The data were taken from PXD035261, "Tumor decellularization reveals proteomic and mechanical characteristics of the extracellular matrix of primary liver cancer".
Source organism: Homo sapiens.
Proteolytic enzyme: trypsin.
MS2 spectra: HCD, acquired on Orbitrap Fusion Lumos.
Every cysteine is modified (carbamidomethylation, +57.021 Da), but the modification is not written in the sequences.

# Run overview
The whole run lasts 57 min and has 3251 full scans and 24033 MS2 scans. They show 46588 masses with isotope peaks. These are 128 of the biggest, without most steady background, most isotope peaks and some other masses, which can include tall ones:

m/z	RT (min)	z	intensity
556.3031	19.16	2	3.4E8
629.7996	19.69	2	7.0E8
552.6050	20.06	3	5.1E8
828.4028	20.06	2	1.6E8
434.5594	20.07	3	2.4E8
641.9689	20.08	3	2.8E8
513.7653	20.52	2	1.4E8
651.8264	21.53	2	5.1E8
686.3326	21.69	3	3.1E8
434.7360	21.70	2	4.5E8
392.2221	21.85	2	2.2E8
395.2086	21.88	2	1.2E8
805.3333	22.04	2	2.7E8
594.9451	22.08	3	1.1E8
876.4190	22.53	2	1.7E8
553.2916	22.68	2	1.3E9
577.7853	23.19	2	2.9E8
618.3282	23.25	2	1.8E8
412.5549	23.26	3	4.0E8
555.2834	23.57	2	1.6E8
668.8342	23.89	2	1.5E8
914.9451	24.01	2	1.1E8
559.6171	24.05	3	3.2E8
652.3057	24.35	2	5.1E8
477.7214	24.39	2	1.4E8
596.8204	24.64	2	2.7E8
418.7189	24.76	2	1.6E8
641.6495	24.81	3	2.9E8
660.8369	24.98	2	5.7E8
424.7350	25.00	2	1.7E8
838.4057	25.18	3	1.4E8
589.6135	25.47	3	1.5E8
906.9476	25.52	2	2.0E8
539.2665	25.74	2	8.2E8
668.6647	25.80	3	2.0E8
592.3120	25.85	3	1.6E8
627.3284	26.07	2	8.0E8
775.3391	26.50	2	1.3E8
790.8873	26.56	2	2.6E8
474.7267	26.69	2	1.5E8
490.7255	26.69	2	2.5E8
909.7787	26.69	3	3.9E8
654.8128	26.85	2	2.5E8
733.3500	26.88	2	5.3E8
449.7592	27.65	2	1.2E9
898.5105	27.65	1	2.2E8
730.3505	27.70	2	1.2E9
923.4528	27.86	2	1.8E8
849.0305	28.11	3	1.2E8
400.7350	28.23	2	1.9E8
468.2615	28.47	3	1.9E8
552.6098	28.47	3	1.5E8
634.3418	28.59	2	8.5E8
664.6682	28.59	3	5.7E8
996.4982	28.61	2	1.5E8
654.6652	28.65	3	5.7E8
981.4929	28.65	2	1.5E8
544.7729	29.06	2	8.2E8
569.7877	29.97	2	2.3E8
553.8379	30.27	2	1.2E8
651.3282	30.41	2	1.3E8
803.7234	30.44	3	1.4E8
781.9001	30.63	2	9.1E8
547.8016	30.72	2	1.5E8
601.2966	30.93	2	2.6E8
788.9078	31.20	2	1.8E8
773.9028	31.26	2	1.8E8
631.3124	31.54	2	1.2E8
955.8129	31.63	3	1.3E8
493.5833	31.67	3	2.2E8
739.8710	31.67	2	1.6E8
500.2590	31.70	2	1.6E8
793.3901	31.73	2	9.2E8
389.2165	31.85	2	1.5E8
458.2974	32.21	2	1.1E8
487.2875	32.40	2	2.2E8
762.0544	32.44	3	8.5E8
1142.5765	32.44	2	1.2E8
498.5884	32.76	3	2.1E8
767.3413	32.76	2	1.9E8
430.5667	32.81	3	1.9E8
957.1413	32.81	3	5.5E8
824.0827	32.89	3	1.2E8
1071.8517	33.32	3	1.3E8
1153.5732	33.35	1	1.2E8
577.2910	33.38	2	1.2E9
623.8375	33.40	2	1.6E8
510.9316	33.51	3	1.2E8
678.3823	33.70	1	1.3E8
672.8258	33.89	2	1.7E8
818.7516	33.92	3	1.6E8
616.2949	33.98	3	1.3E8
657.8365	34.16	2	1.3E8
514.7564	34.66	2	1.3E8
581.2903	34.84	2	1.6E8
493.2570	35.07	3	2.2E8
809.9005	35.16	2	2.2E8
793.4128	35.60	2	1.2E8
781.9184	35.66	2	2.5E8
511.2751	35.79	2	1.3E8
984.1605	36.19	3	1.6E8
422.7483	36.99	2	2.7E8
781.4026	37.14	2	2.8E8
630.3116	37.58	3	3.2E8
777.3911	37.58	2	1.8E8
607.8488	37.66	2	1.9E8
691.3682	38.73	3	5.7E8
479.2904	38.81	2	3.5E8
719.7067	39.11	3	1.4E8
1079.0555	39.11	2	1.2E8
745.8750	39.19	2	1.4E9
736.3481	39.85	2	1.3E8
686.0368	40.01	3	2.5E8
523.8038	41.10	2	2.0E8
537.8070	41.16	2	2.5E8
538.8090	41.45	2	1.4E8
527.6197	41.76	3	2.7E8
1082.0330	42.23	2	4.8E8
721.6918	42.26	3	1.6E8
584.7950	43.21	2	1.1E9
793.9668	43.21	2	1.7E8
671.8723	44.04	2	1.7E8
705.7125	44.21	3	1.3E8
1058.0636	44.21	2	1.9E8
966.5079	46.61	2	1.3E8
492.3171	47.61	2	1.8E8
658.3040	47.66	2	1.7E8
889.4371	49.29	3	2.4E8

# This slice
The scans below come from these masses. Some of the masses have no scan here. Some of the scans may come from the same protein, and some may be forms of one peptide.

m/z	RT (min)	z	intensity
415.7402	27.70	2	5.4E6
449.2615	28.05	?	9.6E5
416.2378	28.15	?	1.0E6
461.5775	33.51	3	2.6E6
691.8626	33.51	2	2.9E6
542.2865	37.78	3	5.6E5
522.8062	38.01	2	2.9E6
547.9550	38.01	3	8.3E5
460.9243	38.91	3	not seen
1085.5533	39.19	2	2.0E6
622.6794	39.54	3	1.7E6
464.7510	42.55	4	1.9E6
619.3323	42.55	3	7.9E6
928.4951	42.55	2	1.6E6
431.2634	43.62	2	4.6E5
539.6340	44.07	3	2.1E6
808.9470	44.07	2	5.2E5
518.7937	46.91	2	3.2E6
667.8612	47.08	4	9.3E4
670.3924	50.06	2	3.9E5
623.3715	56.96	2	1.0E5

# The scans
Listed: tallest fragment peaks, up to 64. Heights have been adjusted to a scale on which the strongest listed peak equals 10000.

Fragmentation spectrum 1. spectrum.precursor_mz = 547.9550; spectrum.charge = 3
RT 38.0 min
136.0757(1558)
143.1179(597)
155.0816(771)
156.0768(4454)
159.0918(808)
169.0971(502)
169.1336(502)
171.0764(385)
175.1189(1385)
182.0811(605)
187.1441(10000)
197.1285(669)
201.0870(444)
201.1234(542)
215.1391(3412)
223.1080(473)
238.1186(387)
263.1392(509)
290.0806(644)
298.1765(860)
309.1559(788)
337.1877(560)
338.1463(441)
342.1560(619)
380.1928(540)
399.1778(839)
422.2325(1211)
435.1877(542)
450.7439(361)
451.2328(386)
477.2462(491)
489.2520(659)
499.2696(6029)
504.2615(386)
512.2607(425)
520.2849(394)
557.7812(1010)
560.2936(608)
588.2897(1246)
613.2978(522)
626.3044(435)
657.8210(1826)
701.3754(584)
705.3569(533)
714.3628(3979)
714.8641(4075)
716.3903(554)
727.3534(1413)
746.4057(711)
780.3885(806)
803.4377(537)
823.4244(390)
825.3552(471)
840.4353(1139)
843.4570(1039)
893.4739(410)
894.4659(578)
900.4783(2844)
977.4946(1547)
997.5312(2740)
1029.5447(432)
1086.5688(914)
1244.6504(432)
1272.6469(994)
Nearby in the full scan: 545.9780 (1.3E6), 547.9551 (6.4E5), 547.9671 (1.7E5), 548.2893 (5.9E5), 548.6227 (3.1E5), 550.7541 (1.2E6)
Possible peptides:
* TLLAEHHITNLGWH (prob. 0.99)
From: Inhibin beta E chain (INHBE, P58166)
What each peak is: y1 = 156.0768; y2 = 342.1560; y3 = 399.1778; y4 = 512.2607; y5 = 626.3044; y6 = 727.3534; y7 = 840.4353; y8 = 977.4946; y8(2+) = 489.2520; y9(2+) = 557.7812; y11(2+) = 657.8210; y12(2+) = 714.3628; b2 = 215.1391; y10-H2O(2+) = 613.2978; y12-H2O(2+) = 705.3569; b2-H2O = 197.1285; a2 = 187.1441; int. AE = 201.0870; int. AEH = 338.1463; int. LAEH = 451.2328; imm. W = 159.0918; y12(2+) isotope = 714.8641

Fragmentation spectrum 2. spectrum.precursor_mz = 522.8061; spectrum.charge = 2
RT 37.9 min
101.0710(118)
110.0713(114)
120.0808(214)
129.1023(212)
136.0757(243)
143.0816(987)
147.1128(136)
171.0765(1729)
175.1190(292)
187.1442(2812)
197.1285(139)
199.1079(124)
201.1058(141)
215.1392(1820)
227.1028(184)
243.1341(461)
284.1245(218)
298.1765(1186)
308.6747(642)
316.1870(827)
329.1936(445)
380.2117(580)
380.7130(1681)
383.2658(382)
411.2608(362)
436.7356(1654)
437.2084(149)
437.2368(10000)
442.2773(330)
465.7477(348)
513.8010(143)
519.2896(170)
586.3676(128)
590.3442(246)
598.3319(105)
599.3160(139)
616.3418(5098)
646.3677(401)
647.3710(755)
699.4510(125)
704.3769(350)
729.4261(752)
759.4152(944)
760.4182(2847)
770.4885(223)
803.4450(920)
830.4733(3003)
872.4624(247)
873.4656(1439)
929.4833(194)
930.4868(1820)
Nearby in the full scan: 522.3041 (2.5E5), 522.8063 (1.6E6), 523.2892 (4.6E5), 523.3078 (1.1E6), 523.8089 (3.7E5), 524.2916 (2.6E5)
Possible peptides:
* TLTLPSSGLR (prob. 0.99)
From: Inhibin beta E chain (INHBE, P58166)
What each peak is: y1 = 175.1190; y5 = 519.2896; y6 = 616.3418; y6(2+) = 308.6747; y7 = 729.4261; y8 = 830.4733; b2 = 215.1392; b3 = 316.1870; y6-H2O = 598.3319; y6-NH3 = 599.3160; b2-H2O = 197.1285; b3-H2O = 298.1765; b4-H2O = 411.2608; a2 = 187.1442; precursor-H2O(2+) = 513.8010

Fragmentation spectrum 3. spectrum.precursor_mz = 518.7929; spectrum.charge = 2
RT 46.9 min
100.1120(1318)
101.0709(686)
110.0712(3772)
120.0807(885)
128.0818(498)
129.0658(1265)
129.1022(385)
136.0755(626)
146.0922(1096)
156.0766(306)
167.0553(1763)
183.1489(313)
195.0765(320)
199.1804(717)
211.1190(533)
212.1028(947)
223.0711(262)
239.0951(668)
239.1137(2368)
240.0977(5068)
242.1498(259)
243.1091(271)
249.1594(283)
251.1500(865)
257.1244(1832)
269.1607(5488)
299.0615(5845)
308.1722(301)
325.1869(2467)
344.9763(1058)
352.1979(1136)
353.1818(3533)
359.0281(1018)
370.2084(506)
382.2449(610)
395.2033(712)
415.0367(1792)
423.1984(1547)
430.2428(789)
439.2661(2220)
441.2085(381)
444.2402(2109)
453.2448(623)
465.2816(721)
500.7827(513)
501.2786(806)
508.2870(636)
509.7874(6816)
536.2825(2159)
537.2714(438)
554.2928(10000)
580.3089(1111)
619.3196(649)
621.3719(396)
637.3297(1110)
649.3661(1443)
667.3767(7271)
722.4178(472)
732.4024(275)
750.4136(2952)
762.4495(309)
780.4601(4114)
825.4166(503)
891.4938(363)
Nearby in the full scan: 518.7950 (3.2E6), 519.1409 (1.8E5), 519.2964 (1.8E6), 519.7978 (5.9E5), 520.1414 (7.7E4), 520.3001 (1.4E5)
Possible peptides:
* QQILDGLHL (prob. 0.99)
From: Inhibin beta E chain (INHBE, P58166)
What each peak is: y2 = 269.1607; y3 = 382.2449; y4 = 439.2661; y5 = 554.2928; y6 = 667.3767; y7 = 780.4601; b2 = 257.1244; b3 = 370.2084; b8(2+) = 453.2448; y2-H2O = 251.1500; y5-H2O = 536.2825; y6-H2O = 649.3661; y6-H2O(2+) = 325.1869; y7-H2O = 762.4495; y8-NH3 = 891.4938; b2-H2O = 239.1137; b2-NH3 = 240.0977; b3-H2O = 352.1979; b3-NH3 = 353.1818; b4-H2O = 465.2816; b5-H2O = 580.3089; b6-H2O = 637.3297; b7-H2O = 750.4136; b8-H2O(2+) = 444.2402; a1 = 101.0709; precursor-H2O(2+) = 509.7874; int. QI = 242.1498; int. GLH = 308.1722; int. DGLH = 423.1984; imm. H = 110.0712

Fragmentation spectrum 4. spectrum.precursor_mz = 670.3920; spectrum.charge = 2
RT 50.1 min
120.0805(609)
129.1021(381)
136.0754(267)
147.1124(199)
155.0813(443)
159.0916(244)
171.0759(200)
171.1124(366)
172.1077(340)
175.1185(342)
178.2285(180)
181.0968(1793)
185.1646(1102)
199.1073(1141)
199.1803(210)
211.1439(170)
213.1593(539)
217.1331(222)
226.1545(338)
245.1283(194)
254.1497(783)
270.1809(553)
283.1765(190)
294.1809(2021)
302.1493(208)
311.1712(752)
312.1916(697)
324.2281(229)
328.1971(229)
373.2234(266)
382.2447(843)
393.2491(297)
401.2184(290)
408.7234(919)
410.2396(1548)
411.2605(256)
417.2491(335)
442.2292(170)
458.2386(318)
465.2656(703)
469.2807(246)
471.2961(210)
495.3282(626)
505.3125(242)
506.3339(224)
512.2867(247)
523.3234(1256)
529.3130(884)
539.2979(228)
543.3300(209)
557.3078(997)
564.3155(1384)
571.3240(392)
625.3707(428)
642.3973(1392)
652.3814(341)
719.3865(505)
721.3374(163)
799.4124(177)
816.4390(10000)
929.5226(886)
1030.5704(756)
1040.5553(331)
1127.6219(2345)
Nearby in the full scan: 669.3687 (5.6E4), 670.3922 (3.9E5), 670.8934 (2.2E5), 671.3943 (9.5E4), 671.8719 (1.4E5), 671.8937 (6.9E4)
Possible peptides:
* VLPTLPGTLCLR (prob. 0.99)
From: Inhibin beta E chain (INHBE, P58166)
What each peak is: y1 = 175.1185; y6 = 719.3865; y7 = 816.4390; y7(2+) = 408.7234; y8 = 929.5226; y8(2+) = 465.2656; y9 = 1030.5704; y10 = 1127.6219; y10(2+) = 564.3155; b2 = 213.1593; b4 = 411.2605; y7-NH3 = 799.4124; b4-H2O = 393.2491; b5-H2O = 506.3339; a2 = 185.1646; int. PG = 155.0813; int. PT-CO = 171.1124; int. PT-H2O = 181.0968; int. PT = 199.1073; int. LP = 211.1439; int. LPT-H2O = 294.1809; int. LPT = 312.1916

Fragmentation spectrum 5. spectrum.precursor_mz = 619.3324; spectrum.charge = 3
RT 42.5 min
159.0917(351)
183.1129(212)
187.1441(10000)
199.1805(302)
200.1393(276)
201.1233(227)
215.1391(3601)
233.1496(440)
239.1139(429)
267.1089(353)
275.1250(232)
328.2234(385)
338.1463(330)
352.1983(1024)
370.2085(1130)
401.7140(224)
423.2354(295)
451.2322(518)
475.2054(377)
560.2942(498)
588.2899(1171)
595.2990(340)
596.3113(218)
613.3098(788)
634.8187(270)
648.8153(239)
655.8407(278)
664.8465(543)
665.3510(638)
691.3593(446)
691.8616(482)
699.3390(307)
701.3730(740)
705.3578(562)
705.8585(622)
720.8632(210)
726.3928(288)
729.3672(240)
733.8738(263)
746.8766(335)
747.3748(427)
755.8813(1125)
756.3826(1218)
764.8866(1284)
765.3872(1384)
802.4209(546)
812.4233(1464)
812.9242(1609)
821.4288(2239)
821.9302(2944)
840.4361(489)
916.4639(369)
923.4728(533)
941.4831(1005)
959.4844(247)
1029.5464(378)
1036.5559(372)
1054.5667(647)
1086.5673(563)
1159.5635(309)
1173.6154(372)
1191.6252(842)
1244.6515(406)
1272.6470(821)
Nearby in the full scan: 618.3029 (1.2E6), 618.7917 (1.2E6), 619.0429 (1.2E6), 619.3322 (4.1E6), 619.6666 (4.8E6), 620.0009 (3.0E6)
Against scan 1, this peptide measures about 214.13 Da heavier. The peaks in common include scan 1's b2. Shifted by that mass: that scan's y1 to 370.2085 (y3 here), y3 to 613.3098 (y5 here), y4 to 726.3928 (y6 here), y5 to 840.4361 (y7 here), y6 to 941.4831 (y8 here).
Possible peptides:
* TLLAEHHITNLGWHTL (prob. 0.99)
From: Inhibin beta E chain (INHBE, P58166)
What each peak is: y2 = 233.1496; y3 = 370.2085; y5 = 613.3098; y6 = 726.3928; y7 = 840.4361; y8 = 941.4831; y9 = 1054.5667; y10 = 1191.6252; y10(2+) = 596.3113; y11(2+) = 664.8465; y12(2+) = 729.3672; y13(2+) = 764.8866; y14(2+) = 821.4288; b2 = 215.1391; b3 = 328.2234; b7 = 802.4209; b7(2+) = 401.7140; b14(2+) = 812.4233; y3-H2O = 352.1983; y5-H2O = 595.2990; y8-H2O = 923.4728; y9-H2O = 1036.5559; y10-H2O = 1173.6154; y11-H2O(2+) = 655.8407; y13-H2O(2+) = 755.8813; a2 = 187.1441; int. HT = 239.1139; int. EH = 267.1089; int. HH = 275.1250; int. AEH = 338.1463; int. LAEH = 451.2322; int. AEHH = 475.2054; imm. W = 159.0917; y11(2+) isotope = 665.3510; y13-H2O(2+) isotope = 756.3826; y13(2+) isotope = 765.3872; b14(2+) isotope = 812.9242; y14(2+) isotope = 821.9302

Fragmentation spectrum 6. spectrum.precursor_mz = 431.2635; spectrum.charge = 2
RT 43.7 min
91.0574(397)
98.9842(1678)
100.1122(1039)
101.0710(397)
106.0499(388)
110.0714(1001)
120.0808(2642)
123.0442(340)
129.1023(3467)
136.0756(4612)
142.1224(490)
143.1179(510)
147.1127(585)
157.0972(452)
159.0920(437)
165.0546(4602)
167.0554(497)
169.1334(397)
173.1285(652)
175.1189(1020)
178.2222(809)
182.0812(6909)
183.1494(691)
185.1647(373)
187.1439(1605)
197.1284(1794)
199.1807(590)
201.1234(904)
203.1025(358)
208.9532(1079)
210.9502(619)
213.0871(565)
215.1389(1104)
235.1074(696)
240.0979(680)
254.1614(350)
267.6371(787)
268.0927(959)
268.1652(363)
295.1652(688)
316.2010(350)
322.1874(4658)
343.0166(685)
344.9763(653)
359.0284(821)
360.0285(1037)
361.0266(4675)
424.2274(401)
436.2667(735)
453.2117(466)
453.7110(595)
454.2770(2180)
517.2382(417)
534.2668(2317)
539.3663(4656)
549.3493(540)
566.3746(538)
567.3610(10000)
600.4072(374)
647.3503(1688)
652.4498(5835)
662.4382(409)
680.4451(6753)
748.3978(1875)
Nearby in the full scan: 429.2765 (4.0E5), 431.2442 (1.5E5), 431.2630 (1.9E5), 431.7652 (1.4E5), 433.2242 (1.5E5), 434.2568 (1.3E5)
Possible peptides:
* RPLSLLY (prob. 0.90)
From: Inhibin beta E chain (INHBE, P58166) (or a close relative)
What each peak is: y1 = 182.0812; y2 = 295.1652; b2 = 254.1614; b4 = 454.2770; b5 = 567.3610; b6 = 680.4451; b4-H2O = 436.2667; b5-H2O = 549.3493; b6-H2O = 662.4382; a5 = 539.3663; a6 = 652.4498; imm. Y = 136.0756

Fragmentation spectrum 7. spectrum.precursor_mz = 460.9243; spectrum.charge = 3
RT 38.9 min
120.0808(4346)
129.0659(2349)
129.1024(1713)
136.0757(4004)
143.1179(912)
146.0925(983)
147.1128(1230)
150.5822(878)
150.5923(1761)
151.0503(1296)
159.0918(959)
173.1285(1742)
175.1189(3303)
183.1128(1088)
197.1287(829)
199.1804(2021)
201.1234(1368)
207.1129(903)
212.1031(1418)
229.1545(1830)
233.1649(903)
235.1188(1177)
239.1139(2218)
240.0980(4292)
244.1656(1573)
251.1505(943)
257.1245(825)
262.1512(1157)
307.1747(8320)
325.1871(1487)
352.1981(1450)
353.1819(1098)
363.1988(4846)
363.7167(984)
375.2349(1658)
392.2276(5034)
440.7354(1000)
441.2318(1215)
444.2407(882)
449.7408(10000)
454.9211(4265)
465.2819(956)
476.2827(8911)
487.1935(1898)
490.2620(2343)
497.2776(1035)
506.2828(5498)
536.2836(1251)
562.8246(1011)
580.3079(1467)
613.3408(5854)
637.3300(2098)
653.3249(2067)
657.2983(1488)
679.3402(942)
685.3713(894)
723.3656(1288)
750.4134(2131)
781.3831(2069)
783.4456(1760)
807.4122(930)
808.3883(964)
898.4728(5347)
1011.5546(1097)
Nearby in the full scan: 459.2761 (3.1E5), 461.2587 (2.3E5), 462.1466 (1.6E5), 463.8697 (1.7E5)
Against scan 3, the neutral mass is about 344.18 Da heavier. The peaks in common include that scan's b2. Shifted by that mass: scan 3's y2 to 613.3408 (y5 here), y4 to 783.4456 (y7 here), y5 to 898.4728 (y8 here), y6 to 1011.5546 (y9 here).
Possible peptides:
* QQILDGLHLTSR (prob. 0.99)
From: Inhibin beta E chain (INHBE, P58166)
What each peak is: y1 = 175.1189; y2 = 262.1512; y3 = 363.1988; y4 = 476.2827; y5 = 613.3408; y5(2+) = 307.1747; y6(2+) = 363.7167; y7 = 783.4456; y7(2+) = 392.2276; y8 = 898.4728; y8(2+) = 449.7408; y9 = 1011.5546; y9(2+) = 506.2828; y10(2+) = 562.8246; b2 = 257.1245; y8-H2O(2+) = 440.7354; y8-NH3(2+) = 441.2318; y9-H2O(2+) = 497.2776; b2-H2O = 239.1139; b2-NH3 = 240.0980; b3-H2O = 352.1981; b3-NH3 = 353.1819; b4-H2O = 465.2819; b5-H2O = 580.3079; b6-H2O = 637.3300; b7-H2O = 750.4134; b8-H2O(2+) = 444.2407; precursor-H2O(3+) = 454.9211; int. LH = 251.1505

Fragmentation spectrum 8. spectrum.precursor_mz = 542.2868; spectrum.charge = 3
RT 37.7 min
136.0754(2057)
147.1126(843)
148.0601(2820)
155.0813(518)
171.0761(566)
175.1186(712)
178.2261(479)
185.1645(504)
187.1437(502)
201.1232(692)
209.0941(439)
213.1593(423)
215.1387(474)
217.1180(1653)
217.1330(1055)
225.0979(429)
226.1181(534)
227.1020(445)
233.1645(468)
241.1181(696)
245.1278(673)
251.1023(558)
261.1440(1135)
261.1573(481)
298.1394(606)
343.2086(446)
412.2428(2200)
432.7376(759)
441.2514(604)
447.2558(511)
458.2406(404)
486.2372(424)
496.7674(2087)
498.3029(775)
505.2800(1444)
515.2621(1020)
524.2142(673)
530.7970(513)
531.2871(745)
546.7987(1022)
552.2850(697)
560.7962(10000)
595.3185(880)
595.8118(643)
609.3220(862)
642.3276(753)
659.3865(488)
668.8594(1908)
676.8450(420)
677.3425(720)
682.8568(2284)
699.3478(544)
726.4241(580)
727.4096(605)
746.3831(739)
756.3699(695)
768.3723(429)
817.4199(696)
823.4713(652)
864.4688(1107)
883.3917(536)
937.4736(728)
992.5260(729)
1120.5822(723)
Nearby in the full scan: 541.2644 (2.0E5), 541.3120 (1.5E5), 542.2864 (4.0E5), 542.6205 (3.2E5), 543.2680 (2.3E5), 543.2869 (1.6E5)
Possible peptides:
* RLLDTAGHQQPFLE (prob. 0.99)
From: Inhibin beta E chain (INHBE, P58166)
What each peak is: y1 = 148.0601; y2 = 261.1440; b4 = 498.3029; b7 = 727.4096; b8 = 864.4688; b8(2+) = 432.7376; b9 = 992.5260; b9(2+) = 496.7674; b10 = 1120.5822; b10(2+) = 560.7962; b11(2+) = 609.3220; b12(2+) = 682.8568; b10-NH3(2+) = 552.2850

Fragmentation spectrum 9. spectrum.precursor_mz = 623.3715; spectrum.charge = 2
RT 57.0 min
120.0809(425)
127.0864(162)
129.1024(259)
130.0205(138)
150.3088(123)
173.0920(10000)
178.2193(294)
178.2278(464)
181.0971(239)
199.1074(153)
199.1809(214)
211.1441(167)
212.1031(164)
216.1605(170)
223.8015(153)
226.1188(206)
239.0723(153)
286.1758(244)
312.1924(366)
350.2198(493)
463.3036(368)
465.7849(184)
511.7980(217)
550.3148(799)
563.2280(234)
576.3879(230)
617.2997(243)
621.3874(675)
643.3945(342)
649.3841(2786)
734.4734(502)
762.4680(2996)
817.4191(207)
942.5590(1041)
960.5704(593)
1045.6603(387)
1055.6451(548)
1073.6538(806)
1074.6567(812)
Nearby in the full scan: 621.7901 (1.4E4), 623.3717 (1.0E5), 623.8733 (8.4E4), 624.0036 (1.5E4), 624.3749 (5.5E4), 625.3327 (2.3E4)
Possible peptides:
* LWLHVLPTLPG (prob. 0.99)
From: Inhibin beta E chain (INHBE, P58166)
What each peak is: y2 = 173.0920; y3 = 286.1758; b4 = 550.3148; b5 = 649.3841; b6 = 762.4680; b8 = 960.5704; b9 = 1073.6538; b8-H2O = 942.5590; b9-H2O = 1055.6451; a5 = 621.3874; a6 = 734.4734; a9 = 1045.6603; int. PT-H2O = 181.0971; int. PT = 199.1074; int. LP = 211.1441; int. LPT = 312.1924; int. LHV = 350.2198; int. LHVL = 463.3036; b9 isotope = 1074.6567

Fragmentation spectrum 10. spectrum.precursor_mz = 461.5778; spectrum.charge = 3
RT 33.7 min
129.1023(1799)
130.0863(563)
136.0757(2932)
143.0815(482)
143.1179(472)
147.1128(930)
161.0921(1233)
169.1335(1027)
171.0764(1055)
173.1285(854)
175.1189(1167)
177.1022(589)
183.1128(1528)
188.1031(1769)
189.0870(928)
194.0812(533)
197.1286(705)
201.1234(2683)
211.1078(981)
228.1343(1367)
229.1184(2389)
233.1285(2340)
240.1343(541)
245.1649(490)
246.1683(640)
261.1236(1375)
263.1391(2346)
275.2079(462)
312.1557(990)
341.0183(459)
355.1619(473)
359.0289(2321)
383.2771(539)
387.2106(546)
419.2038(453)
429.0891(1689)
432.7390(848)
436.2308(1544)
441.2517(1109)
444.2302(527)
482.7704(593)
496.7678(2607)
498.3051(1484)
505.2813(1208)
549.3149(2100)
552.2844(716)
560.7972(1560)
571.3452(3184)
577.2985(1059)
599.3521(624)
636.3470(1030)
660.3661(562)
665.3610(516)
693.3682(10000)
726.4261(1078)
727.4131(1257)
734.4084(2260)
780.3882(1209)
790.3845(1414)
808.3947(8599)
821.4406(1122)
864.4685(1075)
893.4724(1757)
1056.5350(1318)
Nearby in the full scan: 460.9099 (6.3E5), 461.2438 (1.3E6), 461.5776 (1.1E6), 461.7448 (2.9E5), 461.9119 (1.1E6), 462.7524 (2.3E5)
Relative to scan 8, this peptide measures about 242.13 Da lighter. Recurring here: that scan's b4, b7, b8, b8(2+), b9(2+) and b10(2+).
Possible peptides:
* RLLDTAGHQQPF (prob. 0.90)
From: Inhibin beta E chain (INHBE, P58166)
What each peak is: y2 = 263.1391; b3 = 383.2771; b4 = 498.3051; b5 = 599.3521; b7 = 727.4131; b8 = 864.4685; b8(2+) = 432.7390; b9(2+) = 496.7678; b10(2+) = 560.7972; b10-NH3(2+) = 552.2844

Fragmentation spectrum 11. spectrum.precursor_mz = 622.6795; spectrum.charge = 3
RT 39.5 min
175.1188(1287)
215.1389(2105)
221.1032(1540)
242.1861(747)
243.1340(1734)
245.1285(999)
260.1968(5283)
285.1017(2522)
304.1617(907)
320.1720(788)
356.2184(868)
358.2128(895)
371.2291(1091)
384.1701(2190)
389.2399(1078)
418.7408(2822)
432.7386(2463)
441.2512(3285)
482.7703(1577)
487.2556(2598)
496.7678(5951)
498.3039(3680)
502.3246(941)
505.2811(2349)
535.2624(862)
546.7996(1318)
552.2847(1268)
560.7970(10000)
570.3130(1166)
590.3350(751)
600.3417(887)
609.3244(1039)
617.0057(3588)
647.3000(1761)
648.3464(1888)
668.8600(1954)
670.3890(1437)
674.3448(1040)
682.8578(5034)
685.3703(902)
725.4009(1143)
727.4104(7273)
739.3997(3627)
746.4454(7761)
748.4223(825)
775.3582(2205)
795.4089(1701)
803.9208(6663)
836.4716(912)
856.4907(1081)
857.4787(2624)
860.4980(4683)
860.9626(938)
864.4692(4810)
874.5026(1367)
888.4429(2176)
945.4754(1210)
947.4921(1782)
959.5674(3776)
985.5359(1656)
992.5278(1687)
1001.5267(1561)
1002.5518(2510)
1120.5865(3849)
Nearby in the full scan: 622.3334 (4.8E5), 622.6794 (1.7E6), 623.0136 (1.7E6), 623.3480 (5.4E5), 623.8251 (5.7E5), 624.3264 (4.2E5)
Against scan 8, this peptide measures about 241.18 Da heavier. Recurring here: that scan's b8, b8(2+), b9, b9(2+), b10, b10(2+), b11(2+) and b12(2+). Shifted by that mass: scan 8's y1 to 389.2399 (y3 here), y2 to 502.3246 (y4 here).
Possible peptides:
* RLLDTAGHQQPFLELK (prob. 0.99)
From: Inhibin beta E chain (INHBE, P58166)
What each peak is: y2 = 260.1968; y3 = 389.2399; y4 = 502.3246; y6 = 746.4454; y7 = 874.5026; y9(2+) = 570.3130; b4 = 498.3039; b6 = 670.3890; b7 = 727.4104; b8 = 864.4692; b8(2+) = 432.7386; b9 = 992.5278; b9(2+) = 496.7678; b10 = 1120.5865; b10(2+) = 560.7970; b11(2+) = 609.3244; b12(2+) = 682.8578; b13(2+) = 739.3997; b14(2+) = 803.9208; y2-H2O = 242.1861; y3-H2O = 371.2291; y7-H2O = 856.4907; y7-NH3 = 857.4787; y8-NH3 = 985.5359; b10-NH3(2+) = 552.2847; b12-NH3(2+) = 674.3448; b14-NH3(2+) = 795.4089; a8 = 836.4716; precursor-NH3(3+) = 617.0057; int. LE-CO = 215.1389; int. LE = 243.1340; int. PF = 245.1285; int. LEL = 356.2184; int. PFL = 358.2128; int. PFLE = 487.2556; int. PFLEL = 600.3417

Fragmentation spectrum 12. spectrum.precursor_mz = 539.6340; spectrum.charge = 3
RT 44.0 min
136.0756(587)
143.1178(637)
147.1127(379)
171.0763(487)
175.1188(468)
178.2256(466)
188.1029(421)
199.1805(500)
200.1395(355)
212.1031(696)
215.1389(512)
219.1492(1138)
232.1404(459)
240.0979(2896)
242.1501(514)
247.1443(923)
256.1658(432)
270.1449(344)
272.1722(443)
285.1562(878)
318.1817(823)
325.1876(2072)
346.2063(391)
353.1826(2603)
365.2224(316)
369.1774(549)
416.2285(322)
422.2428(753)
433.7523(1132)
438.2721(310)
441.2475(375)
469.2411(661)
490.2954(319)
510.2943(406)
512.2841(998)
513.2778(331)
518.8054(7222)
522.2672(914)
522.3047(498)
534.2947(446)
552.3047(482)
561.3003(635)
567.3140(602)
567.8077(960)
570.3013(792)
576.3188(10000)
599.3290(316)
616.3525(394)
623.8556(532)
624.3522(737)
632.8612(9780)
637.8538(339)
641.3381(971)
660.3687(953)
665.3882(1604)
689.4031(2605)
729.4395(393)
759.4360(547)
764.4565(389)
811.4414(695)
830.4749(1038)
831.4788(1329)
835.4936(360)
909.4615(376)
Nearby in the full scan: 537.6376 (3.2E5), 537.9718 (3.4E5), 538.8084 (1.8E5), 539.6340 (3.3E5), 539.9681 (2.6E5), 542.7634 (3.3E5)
Possible peptides:
* [Gln->pyro-Glu]-QQILDGLHLTSRPR (prob. 0.99)
From: Inhibin beta E chain (INHBE, P58166)
What each peak is: y1 = 175.1188; y2 = 272.1722; y5 = 616.3525; y6 = 729.4395; y6(2+) = 365.2224; y7(2+) = 433.7523; y8(2+) = 490.2954; y9(2+) = 518.8054; y10(2+) = 576.3188; y11(2+) = 632.8612; y11(3+) = 422.2428; y12(2+) = 689.4031; b2 = 240.0979; b3 = 353.1826; y5-NH3 = 599.3290; y9-NH3(2+) = 510.2943; y10-H2O(2+) = 567.3140; y10-NH3(2+) = 567.8077; y11-H2O(2+) = 623.8556; y11-NH3(2+) = 624.3522; a2 = 212.1031; a3 = 325.1876; int. LT = 215.1389; int. QI = 242.1501
Looks chimeric with: VFAVVITDGR, 2+, precursor 538.81. Ions: y2 = 232.1404; b2 = 247.1443; b3 = 318.1817; y5 = 561.3003; y6 = 660.3687; y7 = 759.4360; y8 = 830.4749

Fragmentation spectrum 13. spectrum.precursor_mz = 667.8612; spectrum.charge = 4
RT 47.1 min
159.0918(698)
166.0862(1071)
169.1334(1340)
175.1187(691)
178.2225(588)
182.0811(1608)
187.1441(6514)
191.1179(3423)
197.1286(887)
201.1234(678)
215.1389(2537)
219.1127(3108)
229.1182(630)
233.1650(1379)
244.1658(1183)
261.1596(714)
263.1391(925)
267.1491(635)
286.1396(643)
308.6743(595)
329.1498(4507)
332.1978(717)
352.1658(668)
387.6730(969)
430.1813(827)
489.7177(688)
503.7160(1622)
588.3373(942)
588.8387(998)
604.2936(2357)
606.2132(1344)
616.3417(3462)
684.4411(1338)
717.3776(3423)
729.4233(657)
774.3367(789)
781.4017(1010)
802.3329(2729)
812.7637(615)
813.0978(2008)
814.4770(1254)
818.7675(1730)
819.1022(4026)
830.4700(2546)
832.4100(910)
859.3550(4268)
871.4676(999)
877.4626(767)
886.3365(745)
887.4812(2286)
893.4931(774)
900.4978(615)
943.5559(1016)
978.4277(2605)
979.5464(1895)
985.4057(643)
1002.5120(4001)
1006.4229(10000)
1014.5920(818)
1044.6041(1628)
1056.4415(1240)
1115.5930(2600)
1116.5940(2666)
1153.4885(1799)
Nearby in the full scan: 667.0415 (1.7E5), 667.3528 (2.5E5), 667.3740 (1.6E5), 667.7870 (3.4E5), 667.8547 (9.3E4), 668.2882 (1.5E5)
Compared with scan 2, the neutral mass is about 1623.82 Da heavier. Shared peaks include that scan's b2, y1, y6, y6(2+), y7 and y8.
Possible peptides:
* TLLAEHHITN[Deamidated]LGWHTLTLPSSGLR (prob. 0.80)
* something unlisted (prob. 0.20)
From: Inhibin beta E chain (INHBE, P58166), if the peptide is right
What each peak is: y1 = 175.1187; y6 = 616.3417; y6(2+) = 308.6743; y7 = 729.4233; y8 = 830.4700; y9 = 943.5559; y10 = 1044.6041; y16(2+) = 877.4626; y22(3+) = 818.7675; b2 = 215.1389; b19(3+) = 717.3776; b2-H2O = 197.1286; a2 = 187.1441; int. N[Deamidated]LG = 286.1396; imm. W = 159.0918; y22(3+) isotope = 819.1022

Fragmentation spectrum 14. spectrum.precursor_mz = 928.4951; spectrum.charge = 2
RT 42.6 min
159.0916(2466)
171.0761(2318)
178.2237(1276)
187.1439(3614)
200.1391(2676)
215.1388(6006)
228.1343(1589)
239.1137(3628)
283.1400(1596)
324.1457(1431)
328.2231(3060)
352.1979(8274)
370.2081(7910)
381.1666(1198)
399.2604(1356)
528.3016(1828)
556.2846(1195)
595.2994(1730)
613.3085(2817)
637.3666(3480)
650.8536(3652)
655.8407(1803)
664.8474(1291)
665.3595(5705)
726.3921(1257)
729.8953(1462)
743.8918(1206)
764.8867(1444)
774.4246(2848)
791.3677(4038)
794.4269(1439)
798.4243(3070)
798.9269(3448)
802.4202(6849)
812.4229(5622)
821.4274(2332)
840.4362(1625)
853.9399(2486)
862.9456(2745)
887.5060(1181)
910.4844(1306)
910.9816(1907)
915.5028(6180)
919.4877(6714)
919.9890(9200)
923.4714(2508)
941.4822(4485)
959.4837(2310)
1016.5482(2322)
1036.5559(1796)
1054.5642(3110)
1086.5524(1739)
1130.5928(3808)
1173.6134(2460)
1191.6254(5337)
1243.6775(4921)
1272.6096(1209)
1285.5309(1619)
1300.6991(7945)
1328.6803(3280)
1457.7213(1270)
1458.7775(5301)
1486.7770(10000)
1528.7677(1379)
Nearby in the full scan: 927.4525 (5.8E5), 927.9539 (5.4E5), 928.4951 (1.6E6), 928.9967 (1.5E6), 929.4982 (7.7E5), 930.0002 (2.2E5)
The same neutral mass as scan 5, at another charge and at about the same time. Shared peaks include scan 5's y6, y7, y8, y9, y10, y11(2+), y13(2+) and y14(2+).
Possible peptides:
* TLLAEHHITNLGWHTL (prob. 0.99)
From: Inhibin beta E chain (INHBE, P58166)
What each peak is: y3 = 370.2081; y4 = 556.2846; y5 = 613.3085; y6 = 726.3921; y7 = 840.4362; y8 = 941.4822; y9 = 1054.5642; y10 = 1191.6254; y11 = 1328.6803; y11(2+) = 664.8474; y12 = 1457.7213; y13 = 1528.7677; y13(2+) = 764.8867; y14(2+) = 821.4274; b2 = 215.1388; b3 = 328.2231; b4 = 399.2604; b5 = 528.3016; b6 = 665.3595; b7 = 802.4202; b8 = 915.5028; b9 = 1016.5482; b10 = 1130.5928; b11 = 1243.6775; b12 = 1300.6991; b12(2+) = 650.8536; b13 = 1486.7770; b13(2+) = 743.8918; b14(2+) = 812.4229; b15(2+) = 862.9456; y3-H2O = 352.1979; y5-H2O = 595.2994; y8-H2O = 923.4714; y9-H2O = 1036.5559; y10-H2O = 1173.6134; y11-H2O(2+) = 655.8407; b15-H2O(2+) = 853.9399; a2 = 187.1439; a6 = 637.3666; a7 = 774.4246; a8 = 887.5060; a13 = 1458.7775; precursor-H2O(2+) = 919.4877; int. NL-CO = 200.1391; int. NL = 228.1343; int. HT = 239.1137; int. WH = 324.1457; int. GWH = 381.1666; imm. W = 159.0916; precursor-H2O(2+) isotope = 919.9890

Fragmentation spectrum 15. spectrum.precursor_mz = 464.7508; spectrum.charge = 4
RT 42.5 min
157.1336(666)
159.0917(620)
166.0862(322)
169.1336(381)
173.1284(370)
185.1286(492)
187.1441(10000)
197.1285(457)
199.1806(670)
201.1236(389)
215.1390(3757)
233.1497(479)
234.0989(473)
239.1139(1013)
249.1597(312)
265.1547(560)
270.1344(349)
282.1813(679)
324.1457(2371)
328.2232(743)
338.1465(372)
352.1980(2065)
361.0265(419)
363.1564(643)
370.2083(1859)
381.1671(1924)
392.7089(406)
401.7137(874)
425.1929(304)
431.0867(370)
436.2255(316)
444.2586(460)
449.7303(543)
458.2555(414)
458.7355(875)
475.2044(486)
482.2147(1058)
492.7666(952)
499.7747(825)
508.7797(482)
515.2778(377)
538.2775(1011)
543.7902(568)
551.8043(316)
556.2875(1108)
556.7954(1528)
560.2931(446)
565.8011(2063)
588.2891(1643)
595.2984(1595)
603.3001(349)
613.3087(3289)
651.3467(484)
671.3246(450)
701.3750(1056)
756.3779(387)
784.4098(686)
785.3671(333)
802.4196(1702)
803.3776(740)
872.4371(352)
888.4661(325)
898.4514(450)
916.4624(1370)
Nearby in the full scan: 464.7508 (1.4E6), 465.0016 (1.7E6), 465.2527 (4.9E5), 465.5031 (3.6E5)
The same neutral mass as scan 5, in a different charge state and at about the same time. Shared peaks include that scan's b2, b3, b7, b7(2+), y2, y3 and y5.
Possible peptides:
* TLLAEHHITNLGWHTL (prob. 0.99)
From: Inhibin beta E chain (INHBE, P58166)
What each peak is: y2 = 233.1497; y3 = 370.2083; y4 = 556.2875; y5 = 613.3087; b2 = 215.1390; b3 = 328.2232; b7 = 802.4196; b7(2+) = 401.7137; b8(2+) = 458.2555; b9(2+) = 508.7797; b10(2+) = 565.8011; y3-H2O = 352.1980; y4-H2O = 538.2775; y5-H2O = 595.2984; y13-NH3(2+) = 756.3779; b2-H2O = 197.1285; b7-H2O = 784.4098; b7-H2O(2+) = 392.7089; b9-H2O(2+) = 499.7747; b10-H2O(2+) = 556.7954; a2 = 187.1441; int. LA-CO = 157.1336; int. LA = 185.1286; int. HT = 239.1139; int. WH = 324.1457; int. AEH = 338.1465; int. GWH = 381.1671; int. WHT = 425.1929; int. AEHH = 475.2044; int. GWHT = 482.2147; imm. W = 159.0917

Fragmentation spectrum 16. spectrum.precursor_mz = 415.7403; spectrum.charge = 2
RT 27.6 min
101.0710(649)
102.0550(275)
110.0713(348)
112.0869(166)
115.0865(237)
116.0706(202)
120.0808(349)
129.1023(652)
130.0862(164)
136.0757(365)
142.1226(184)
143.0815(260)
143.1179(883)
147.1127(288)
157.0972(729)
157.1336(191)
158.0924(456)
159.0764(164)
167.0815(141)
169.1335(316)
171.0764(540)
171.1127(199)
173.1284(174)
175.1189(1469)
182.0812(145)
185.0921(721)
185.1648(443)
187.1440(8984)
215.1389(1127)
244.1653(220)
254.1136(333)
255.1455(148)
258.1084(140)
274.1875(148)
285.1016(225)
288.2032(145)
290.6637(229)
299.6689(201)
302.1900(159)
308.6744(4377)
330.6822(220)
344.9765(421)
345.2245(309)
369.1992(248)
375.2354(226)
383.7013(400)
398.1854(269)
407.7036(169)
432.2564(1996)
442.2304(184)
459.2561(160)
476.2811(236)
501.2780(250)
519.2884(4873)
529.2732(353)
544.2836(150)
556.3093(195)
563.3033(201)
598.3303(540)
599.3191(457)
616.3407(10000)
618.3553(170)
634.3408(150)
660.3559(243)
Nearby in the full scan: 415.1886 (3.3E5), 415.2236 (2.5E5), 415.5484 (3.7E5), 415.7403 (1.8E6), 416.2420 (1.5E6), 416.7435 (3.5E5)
Compared with scan 2, the neutral mass is about 214.13 Da lighter. Recurring here: that scan's b2, y1, y5, y6 and y6(2+).
Possible peptides:
* TLPSSGLR (prob. 0.99)
From: Inhibin beta E chain (INHBE, P58166)
What each peak is: y1 = 175.1189; y2 = 288.2032; y3 = 345.2245; y4 = 432.2564; y5 = 519.2884; y6 = 616.3407; y6(2+) = 308.6744; b2 = 215.1389; y1-NH3 = 158.0924; y5-H2O = 501.2780; y6-H2O = 598.3303; y6-NH3 = 599.3191; y6-H2O(2+) = 299.6689; a2 = 187.1440; int. GL-CO = 143.1179; int. PS-CO = 157.0972; int. PS-H2O = 167.0815; int. GL = 171.1127; int. PS = 185.0921; int. PSSGL = 442.2304; imm. R-NH3 = 112.0869

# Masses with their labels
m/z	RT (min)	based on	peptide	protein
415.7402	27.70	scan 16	TLPSSGLR	INHBE
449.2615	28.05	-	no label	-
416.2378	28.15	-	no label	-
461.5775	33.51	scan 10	RLLDTAGHQQPF	INHBE
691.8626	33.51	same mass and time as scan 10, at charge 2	RLLDTAGHQQPF	INHBE
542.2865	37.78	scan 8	RLLDTAGHQQPFLE	INHBE
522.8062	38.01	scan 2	TLTLPSSGLR	INHBE
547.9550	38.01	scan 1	TLLAEHHITNLGWH	INHBE
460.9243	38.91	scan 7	QQILDGLHLTSR	INHBE
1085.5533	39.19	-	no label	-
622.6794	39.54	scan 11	RLLDTAGHQQPFLELK	INHBE
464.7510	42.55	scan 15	TLLAEHHITNLGWHTL	INHBE
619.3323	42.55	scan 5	TLLAEHHITNLGWHTL	INHBE
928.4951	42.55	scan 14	TLLAEHHITNLGWHTL	INHBE
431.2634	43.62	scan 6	RPLSLLY	INHBE (or a close relative)
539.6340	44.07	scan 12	[Gln->pyro-Glu]-QQILDGLHLTSRPR	INHBE
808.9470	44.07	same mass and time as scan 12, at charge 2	[Gln->pyro-Glu]-QQILDGLHLTSRPR	INHBE
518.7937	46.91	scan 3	QQILDGLHL	INHBE
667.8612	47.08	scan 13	TLLAEHHITN[Deamidated]LGWHTLTLPSSGLR (uncertain)	INHBE, if the peptide is right
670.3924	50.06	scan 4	VLPTLPGTLCLR	INHBE
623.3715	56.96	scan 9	LWLHVLPTLPG	INHBE

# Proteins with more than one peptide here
- Scans 1, 2, 3, 4, 5, 6, 7, 8, 9, 10, 11, 12, 14, 15 and 16: 13 peptides of Inhibin beta E chain (INHBE, P58166). These scans cover residues 49-62, 126-141, 156-179, 207-222 and 321-327 of its 350 residues. 1 of the peptides could also come from a close relative. Scan 13 may belong here too.